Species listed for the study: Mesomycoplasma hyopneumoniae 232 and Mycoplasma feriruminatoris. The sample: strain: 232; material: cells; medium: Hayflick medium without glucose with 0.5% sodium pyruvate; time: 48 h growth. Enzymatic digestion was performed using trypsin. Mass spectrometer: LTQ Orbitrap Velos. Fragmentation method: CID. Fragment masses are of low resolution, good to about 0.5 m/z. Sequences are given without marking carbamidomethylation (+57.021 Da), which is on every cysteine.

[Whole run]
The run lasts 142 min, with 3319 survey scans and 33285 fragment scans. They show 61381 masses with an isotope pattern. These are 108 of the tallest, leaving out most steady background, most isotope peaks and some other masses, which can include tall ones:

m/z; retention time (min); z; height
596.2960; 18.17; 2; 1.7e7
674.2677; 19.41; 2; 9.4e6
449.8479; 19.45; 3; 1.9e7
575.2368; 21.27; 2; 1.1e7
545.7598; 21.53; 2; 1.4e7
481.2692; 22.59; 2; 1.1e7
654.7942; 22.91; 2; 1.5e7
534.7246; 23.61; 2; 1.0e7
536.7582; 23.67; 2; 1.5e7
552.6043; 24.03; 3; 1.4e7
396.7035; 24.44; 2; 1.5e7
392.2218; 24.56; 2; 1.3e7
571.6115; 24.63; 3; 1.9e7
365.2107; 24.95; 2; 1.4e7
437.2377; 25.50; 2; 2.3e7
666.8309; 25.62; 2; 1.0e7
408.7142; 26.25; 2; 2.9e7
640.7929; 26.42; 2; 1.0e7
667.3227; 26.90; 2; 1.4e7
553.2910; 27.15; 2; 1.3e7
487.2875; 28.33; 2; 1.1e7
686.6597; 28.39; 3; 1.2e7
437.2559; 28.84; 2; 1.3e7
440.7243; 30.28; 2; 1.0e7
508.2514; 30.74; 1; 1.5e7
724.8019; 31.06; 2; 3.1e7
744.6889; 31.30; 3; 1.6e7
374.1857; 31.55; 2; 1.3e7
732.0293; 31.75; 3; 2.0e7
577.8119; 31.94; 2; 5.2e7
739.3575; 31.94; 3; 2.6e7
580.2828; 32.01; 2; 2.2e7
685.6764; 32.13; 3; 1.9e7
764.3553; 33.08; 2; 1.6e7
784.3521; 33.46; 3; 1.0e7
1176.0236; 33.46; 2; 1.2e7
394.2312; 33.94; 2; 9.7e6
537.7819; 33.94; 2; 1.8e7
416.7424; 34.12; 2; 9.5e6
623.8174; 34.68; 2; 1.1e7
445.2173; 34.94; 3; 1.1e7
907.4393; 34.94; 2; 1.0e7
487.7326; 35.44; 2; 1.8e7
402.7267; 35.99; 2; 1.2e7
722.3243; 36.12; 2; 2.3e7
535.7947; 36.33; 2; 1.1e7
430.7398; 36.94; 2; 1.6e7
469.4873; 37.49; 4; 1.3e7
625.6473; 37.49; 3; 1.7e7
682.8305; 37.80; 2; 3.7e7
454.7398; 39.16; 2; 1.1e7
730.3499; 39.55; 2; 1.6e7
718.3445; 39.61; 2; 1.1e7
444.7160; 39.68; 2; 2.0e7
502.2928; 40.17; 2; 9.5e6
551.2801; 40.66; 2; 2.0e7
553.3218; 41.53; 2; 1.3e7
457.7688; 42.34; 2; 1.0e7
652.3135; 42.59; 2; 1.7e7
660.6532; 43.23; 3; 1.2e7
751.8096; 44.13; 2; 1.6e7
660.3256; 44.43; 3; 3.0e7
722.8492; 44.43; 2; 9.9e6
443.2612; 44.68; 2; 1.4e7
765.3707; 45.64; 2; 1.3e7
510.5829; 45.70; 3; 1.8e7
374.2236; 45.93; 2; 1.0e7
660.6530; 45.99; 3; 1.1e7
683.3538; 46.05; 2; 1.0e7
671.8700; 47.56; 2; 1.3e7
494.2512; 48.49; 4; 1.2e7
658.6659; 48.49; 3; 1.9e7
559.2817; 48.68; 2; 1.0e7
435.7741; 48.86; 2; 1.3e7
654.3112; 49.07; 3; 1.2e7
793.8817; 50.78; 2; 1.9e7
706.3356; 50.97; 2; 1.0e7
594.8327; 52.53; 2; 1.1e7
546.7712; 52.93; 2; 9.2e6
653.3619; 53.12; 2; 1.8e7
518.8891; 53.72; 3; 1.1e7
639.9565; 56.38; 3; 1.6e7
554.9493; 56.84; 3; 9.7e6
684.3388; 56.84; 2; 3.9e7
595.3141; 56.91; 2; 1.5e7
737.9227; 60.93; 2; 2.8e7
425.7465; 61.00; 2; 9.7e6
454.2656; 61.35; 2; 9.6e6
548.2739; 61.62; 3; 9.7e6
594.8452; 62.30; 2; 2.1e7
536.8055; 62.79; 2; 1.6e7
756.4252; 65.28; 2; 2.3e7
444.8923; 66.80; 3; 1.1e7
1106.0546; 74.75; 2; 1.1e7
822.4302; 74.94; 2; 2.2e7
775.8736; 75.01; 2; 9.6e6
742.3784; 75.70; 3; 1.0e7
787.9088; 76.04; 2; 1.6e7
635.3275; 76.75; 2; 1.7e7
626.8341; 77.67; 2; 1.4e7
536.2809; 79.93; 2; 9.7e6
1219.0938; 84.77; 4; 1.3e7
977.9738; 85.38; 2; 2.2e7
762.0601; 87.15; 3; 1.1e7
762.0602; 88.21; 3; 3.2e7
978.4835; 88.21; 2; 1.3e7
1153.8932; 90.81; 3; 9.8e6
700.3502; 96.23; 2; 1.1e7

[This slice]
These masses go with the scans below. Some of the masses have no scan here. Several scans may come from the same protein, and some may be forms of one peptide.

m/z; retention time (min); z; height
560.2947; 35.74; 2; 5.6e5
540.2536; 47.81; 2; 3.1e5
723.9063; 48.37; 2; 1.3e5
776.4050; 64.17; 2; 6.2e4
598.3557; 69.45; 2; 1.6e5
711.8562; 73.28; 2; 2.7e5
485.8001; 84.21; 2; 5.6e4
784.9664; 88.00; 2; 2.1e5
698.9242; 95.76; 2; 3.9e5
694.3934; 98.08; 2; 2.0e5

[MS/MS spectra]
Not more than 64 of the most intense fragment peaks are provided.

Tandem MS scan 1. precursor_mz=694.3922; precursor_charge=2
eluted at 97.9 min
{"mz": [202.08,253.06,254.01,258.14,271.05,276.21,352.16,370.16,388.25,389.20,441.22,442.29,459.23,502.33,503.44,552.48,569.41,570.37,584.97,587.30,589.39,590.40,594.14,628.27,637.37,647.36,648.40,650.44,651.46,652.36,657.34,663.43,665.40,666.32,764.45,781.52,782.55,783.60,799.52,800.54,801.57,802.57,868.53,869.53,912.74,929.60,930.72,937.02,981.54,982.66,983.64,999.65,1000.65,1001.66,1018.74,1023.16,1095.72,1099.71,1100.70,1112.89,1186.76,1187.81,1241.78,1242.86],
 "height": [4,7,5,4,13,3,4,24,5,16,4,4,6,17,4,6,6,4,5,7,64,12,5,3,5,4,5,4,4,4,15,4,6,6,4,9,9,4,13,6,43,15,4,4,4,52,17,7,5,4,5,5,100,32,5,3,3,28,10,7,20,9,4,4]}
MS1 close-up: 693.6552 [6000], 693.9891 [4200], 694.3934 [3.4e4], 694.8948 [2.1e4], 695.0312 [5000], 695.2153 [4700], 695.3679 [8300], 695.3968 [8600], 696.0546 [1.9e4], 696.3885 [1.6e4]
Match: NSSVAQIVSLLEK (very high, 99%)
Source protein: ATP synthase subunit alpha (atpA, Q601Z7, Mesomycoplasma hyopneumoniae)
What each peak is:
b2: 202.08
y2-H2O: 258.14
b3-H2O: 271.05
y2: 276.21
b4-H2O: 370.16
b4: 388.25
y3: 389.20
b5-H2O: 441.22
b5-NH3: 442.29
b5: 459.23
y4: 502.33
y4 iso1: 503.44
b6-H2O: 569.41
b6: 587.30
y5: 589.39
y5 iso1: 590.40
y12²⁺: 637.37
b8-H2O: 781.52
b8: 799.52
b8 iso1: 800.54
y7: 801.57
y7 iso1: 802.57
b9-H2O: 868.53
y8: 929.60
y8 iso1: 930.72
b10-H2O: 981.54
y9-NH3: 983.64
b10: 999.65
y9: 1000.65
y9 iso1: 1001.66
b11-NH3: 1095.72
y10: 1099.71
y10 iso1: 1100.70
y11: 1186.76
y11 iso1: 1187.81
b12: 1241.78

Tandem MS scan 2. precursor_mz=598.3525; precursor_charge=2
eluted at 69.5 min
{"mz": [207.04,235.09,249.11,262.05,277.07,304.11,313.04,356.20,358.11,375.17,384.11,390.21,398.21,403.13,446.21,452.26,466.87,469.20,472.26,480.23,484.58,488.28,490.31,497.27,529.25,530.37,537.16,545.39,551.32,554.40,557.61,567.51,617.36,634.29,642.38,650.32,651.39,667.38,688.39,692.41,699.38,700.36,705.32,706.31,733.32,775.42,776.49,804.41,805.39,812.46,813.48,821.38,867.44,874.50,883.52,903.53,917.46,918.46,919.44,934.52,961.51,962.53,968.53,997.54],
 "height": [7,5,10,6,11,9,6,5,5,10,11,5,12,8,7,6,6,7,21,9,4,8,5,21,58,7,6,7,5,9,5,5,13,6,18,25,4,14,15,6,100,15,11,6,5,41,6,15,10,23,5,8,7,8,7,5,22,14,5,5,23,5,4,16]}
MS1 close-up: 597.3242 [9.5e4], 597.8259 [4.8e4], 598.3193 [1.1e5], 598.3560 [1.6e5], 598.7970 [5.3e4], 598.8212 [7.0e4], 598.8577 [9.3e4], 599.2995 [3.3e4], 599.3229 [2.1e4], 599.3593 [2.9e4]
Match: VVNALGIPIDGK (high, 90%)
Source protein: ATP synthase subunit alpha (atpA, Q601Z7, Mesomycoplasma hyopneumoniae)
What each peak is:
a4: 356.20
b4: 384.11
a5: 469.20
b5-NH3: 480.23
b5: 497.27
y5: 529.25
y5 iso1: 530.37
b6: 554.40
y6: 642.38
b7-NH3: 650.32
b7-NH3 iso1: 651.39
b7: 667.38
y7: 699.38
y7 iso1: 700.36
y8: 812.46
y8 iso1: 813.48
y9: 883.52
y10: 997.54

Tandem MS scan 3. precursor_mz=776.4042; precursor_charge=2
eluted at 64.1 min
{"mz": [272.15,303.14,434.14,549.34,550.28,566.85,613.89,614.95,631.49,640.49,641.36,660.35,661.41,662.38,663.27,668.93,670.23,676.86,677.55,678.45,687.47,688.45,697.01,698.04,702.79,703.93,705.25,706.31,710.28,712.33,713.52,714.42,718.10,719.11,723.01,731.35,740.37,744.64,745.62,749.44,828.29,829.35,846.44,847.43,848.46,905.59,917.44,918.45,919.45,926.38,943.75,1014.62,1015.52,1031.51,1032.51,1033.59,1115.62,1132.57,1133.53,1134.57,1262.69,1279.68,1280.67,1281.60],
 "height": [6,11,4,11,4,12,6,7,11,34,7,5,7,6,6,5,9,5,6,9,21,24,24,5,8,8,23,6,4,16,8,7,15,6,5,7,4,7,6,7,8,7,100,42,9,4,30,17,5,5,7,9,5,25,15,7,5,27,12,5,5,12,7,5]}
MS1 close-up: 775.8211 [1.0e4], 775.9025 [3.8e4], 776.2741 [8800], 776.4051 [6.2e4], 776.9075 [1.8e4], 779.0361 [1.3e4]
Match: SAIFTNAPSIMDRK at M+1 (very high, 99%)
Source protein: ATP synthase subunit alpha (atpA, Q601Z7, Mesomycoplasma hyopneumoniae)
What each peak is:
b3: 272.15
y2: 303.14
y4: 549.34
y4 iso1: 550.28
y10²⁺: 566.85
y11-H2O²⁺: 631.49
y11²⁺: 640.49
y5: 662.38
y12²⁺: 697.01
b7: 705.25
b7 iso1: 706.31
y6-H2O: 731.35
y6: 749.44
y7: 846.44
y7 iso1: 847.43
y8: 917.44
y8 iso1: 918.45
y9: 1031.51
y9 iso1: 1032.51
y10: 1132.57
y11-NH3: 1262.69
y11: 1279.68
y11 iso1: 1280.67

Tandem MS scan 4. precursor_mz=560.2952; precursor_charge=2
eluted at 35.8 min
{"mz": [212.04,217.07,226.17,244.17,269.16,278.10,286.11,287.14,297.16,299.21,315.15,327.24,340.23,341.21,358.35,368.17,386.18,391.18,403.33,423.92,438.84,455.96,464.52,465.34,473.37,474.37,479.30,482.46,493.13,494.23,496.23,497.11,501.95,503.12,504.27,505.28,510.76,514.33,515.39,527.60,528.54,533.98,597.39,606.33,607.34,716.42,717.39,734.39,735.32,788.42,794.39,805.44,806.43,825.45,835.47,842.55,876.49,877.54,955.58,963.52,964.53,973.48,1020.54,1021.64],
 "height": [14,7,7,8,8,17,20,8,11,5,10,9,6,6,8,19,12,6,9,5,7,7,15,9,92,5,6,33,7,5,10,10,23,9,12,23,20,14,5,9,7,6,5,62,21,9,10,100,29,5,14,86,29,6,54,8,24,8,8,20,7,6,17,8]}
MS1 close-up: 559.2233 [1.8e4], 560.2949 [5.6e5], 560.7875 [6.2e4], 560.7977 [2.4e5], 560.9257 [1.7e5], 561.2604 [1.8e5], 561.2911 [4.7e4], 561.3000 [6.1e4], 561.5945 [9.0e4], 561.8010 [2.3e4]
Match: VGSAAQTNLMK (very high, 99%)
Source protein: ATP synthase subunit alpha (atpA, Q601Z7, Mesomycoplasma hyopneumoniae)
What each peak is:
b3-H2O: 226.17
b3: 244.17
y2: 278.10
b4-H2O: 297.16
b4: 315.15
b5-H2O: 368.17
b5: 386.18
y3: 391.18
y7²⁺: 403.33
y8²⁺: 438.84
y9-H2O²⁺: 473.37
y9²⁺: 482.46
b6-H2O: 496.23
y4: 505.28
y10²⁺: 510.76
b6: 514.33
b6 iso1: 515.39
b7-H2O: 597.39
y5: 606.33
y5 iso1: 607.34
y6-H2O: 716.42
y6-NH3: 717.39
y6: 734.39
y6 iso1: 735.32
y7-NH3: 788.42
y7: 805.44
y7 iso1: 806.43
b9-NH3: 825.45
b9: 842.55
y8: 876.49
y8 iso1: 877.54
b10-H2O: 955.58
y9: 963.52
y9 iso1: 964.53
b10: 973.48
y10: 1020.54
y10 iso1: 1021.64

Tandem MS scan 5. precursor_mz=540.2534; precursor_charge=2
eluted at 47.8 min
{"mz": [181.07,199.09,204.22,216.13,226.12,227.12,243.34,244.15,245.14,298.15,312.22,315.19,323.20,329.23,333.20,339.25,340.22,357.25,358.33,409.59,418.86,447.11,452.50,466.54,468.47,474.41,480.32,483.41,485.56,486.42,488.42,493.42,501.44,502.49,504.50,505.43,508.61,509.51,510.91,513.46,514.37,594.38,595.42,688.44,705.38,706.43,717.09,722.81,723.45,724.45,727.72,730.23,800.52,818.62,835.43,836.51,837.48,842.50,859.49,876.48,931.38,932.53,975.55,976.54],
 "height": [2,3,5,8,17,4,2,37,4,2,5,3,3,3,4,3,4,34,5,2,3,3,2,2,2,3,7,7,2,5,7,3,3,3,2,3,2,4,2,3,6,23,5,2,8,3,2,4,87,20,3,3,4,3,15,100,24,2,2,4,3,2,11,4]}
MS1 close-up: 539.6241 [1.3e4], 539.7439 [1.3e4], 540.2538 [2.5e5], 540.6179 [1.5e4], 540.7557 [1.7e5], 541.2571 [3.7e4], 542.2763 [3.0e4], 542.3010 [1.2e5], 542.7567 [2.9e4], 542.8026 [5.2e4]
Match: NEIENFEGK (very high, 99%)
Source protein: ATP synthase subunit alpha (atpA, Q601Z7, Mesomycoplasma hyopneumoniae)
What each peak is:
y2: 204.22
a2: 216.13
b2-H2O: 226.12
b2: 244.15
a3: 329.23
y3: 333.20
b3-H2O: 339.25
b3-NH3: 340.22
b3: 357.25
b3 iso1: 358.33
y4: 480.32
b4: 486.42
y5: 594.38
y5 iso1: 595.42
y6-H2O: 705.38
y6: 723.45
y6 iso1: 724.45
y7: 836.51
y7 iso1: 837.48
b7-NH3: 859.49
b7: 876.48

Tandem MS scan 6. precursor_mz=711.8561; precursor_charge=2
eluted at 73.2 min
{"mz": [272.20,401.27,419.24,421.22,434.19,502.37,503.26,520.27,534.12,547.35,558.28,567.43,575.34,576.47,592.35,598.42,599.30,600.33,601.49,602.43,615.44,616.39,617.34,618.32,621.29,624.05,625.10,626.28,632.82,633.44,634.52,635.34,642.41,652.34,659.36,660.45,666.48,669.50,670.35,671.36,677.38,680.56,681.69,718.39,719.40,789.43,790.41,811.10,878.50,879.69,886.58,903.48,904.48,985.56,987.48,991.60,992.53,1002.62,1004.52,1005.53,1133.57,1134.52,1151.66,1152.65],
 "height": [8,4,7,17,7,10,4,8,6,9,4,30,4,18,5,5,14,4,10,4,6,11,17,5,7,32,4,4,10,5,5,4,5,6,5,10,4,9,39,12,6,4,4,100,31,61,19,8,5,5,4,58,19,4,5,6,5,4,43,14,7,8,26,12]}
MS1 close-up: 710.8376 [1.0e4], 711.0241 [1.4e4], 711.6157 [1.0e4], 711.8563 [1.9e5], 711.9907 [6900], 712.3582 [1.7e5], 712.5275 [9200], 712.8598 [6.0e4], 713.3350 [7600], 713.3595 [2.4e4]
Match: SAIFTNAPSIMDR (very high, 99%)
Source protein: ATP synthase subunit alpha (atpA, Q601Z7, Mesomycoplasma hyopneumoniae)
What each peak is:
b4-H2O: 401.27
b4: 419.24
y3: 421.22
b5-H2O: 502.37
b5-H2O iso1: 503.26
b5: 520.27
y10-H2O²⁺: 567.43
y10²⁺: 576.47
b6-H2O: 616.39
b6-NH3: 617.34
b6-NH3 iso1: 618.32
y5: 621.29
y11-H2O²⁺: 624.05
y11²⁺: 632.82
a7: 677.38
y6: 718.39
y6 iso1: 719.40
y7: 789.43
y7 iso1: 790.41
y8: 903.48
y8 iso1: 904.48
b10-NH3: 985.56
y9-NH3: 987.48
b10: 1002.62
y9: 1004.52
y9 iso1: 1005.53
y10-NH3: 1134.52
y10: 1151.66
y10 iso1: 1152.65

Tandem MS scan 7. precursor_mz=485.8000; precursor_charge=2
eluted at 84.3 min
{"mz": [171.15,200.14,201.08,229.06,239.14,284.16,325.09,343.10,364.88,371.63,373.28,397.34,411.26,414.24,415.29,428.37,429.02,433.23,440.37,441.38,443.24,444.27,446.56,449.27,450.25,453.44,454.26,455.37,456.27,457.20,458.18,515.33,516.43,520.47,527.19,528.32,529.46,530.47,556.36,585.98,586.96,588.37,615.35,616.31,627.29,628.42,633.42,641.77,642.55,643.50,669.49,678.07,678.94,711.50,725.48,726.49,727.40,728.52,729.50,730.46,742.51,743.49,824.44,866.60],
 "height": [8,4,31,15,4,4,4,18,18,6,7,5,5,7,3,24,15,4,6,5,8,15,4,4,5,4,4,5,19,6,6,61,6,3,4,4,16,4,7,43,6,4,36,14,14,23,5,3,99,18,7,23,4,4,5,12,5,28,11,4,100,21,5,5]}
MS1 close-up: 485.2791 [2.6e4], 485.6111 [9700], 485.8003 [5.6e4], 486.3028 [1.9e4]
Match: DINIAAIIK (very high, 99%)
Source protein: ATP synthase subunit alpha (atpA, Q601Z7, Mesomycoplasma hyopneumoniae)
What each peak is:
a2: 201.08
b2: 229.06
b3-H2O: 325.09
b3: 343.10
y3: 373.28
y8²⁺: 428.37
y4: 444.27
b4: 456.27
b4 iso1: 457.20
y5: 515.33
y5 iso1: 516.43
b5: 527.19
y6: 628.42
b7: 711.50
y7-NH3: 725.48
y7: 742.51
y7 iso1: 743.49
b8: 824.44

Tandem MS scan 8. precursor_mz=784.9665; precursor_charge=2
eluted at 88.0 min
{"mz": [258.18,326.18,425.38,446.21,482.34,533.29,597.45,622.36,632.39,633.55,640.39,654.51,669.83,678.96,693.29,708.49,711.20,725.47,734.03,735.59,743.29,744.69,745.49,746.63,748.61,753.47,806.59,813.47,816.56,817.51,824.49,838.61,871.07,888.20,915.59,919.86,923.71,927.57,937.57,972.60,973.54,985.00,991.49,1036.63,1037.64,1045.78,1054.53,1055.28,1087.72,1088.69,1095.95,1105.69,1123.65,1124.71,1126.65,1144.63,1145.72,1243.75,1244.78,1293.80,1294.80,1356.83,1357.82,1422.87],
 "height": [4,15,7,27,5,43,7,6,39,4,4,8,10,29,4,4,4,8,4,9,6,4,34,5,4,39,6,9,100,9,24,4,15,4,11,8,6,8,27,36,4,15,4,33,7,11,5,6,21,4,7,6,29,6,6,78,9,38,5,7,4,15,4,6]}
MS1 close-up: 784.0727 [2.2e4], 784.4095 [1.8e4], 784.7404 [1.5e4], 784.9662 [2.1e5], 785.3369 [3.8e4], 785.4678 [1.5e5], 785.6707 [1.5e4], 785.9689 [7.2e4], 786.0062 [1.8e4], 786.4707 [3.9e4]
Match: VIIVGDGVALVSGIEK (very high, 99%)
Source protein: ATP synthase subunit alpha (atpA, Q601Z7, Mesomycoplasma hyopneumoniae)
What each peak is:
y2-H2O: 258.18
b3: 326.18
b4: 425.38
y4: 446.21
b5: 482.34
y5: 533.29
b6: 597.45
y13²⁺: 622.36
y6: 632.39
y6 iso1: 633.55
b7: 654.51
y14-H2O²⁺: 669.83
y14²⁺: 678.96
a8: 725.47
y15²⁺ or b8-H2O: 735.59
y7: 745.49
y7 iso1: 746.63
b8: 753.47
b9-H2O: 806.59
y8: 816.56
y8 iso1: 817.51
b9: 824.49
y9: 915.59
b10: 937.57
y10: 972.60
y10 iso1: 973.54
b11: 1036.63
b11 iso1: 1037.64
y11: 1087.72
y11 iso1: 1088.69
b12-H2O: 1105.69
b12: 1123.65
b12 iso1: 1124.71
y12-H2O: 1126.65
y12: 1144.63
y12 iso1: 1145.72
y13: 1243.75
y13 iso1: 1244.78
b14: 1293.80
b14 iso1: 1294.80
y14: 1356.83
y14 iso1: 1357.82
b15: 1422.87

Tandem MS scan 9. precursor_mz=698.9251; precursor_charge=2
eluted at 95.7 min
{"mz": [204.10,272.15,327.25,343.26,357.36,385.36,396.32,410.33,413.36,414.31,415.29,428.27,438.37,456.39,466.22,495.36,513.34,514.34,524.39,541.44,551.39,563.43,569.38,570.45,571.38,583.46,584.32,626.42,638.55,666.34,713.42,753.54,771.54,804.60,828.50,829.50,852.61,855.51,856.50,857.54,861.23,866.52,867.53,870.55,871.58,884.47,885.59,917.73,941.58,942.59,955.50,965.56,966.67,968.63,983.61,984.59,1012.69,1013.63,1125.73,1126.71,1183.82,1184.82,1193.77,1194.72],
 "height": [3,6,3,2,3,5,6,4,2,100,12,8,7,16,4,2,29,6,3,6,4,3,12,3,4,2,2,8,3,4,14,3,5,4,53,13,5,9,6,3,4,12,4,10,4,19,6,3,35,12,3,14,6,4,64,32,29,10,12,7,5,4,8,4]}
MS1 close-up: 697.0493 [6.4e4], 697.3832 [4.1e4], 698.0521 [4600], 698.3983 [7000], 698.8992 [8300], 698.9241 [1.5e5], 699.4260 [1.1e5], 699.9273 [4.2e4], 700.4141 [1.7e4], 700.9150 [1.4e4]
Match: TGILAIDSLVPIGK (very high, 99%)
Source protein: ATP synthase subunit alpha (atpA, Q601Z7, Mesomycoplasma hyopneumoniae)
What each peak is:
y2: 204.10
b3: 272.15
b4: 385.36
y4-H2O: 396.32
y4: 414.31
y4 iso1: 415.29
a5: 428.27
b5-H2O: 438.37
b5: 456.39
y5-H2O: 495.36
y5: 513.34
y5 iso1: 514.34
a6: 541.44
b6-H2O: 551.39
y11²⁺: 563.43
b6: 569.38
b6 iso1: 570.45
y6: 626.42
b7-H2O: 666.34
y7: 713.42
b8-H2O: 753.54
b8: 771.54
y8: 828.50
y8 iso1: 829.50
b9-H2O: 866.52
b9-H2O iso1: 867.53
b9: 884.47
b9 iso1: 885.59
y9: 941.58
y9 iso1: 942.59
b10-H2O: 965.56
b10-H2O iso1: 966.67
b10: 983.61
b10 iso1: 984.59
y10: 1012.69
y10 iso1: 1013.63
y11: 1125.73
y11 iso1: 1126.71
b12: 1193.77
b12 iso1: 1194.72

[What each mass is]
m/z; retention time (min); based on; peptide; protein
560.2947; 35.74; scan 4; VGSAAQTNLMK; atpA
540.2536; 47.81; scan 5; NEIENFEGK; atpA
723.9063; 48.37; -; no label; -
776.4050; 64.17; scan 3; SAIFTNAPSIMDRK at M+1; atpA
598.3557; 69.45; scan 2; VVNALGIPIDGK; atpA
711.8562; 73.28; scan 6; SAIFTNAPSIMDR; atpA
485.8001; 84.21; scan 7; DINIAAIIK; atpA
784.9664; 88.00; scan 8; VIIVGDGVALVSGIEK; atpA
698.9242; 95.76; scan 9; TGILAIDSLVPIGK; atpA
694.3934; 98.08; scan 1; NSSVAQIVSLLEK; atpA

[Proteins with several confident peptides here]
- Scans 1, 2, 3, 4, 5, 6, 7, 8 and 9: 9 peptides of ATP synthase subunit alpha (atpA, Q601Z7, Mesomycoplasma hyopneumoniae). These scans cover residues 4-21, 30-45, 106-117, 126-139, 147-160, 201-213 and 365-375 of its 507 residues.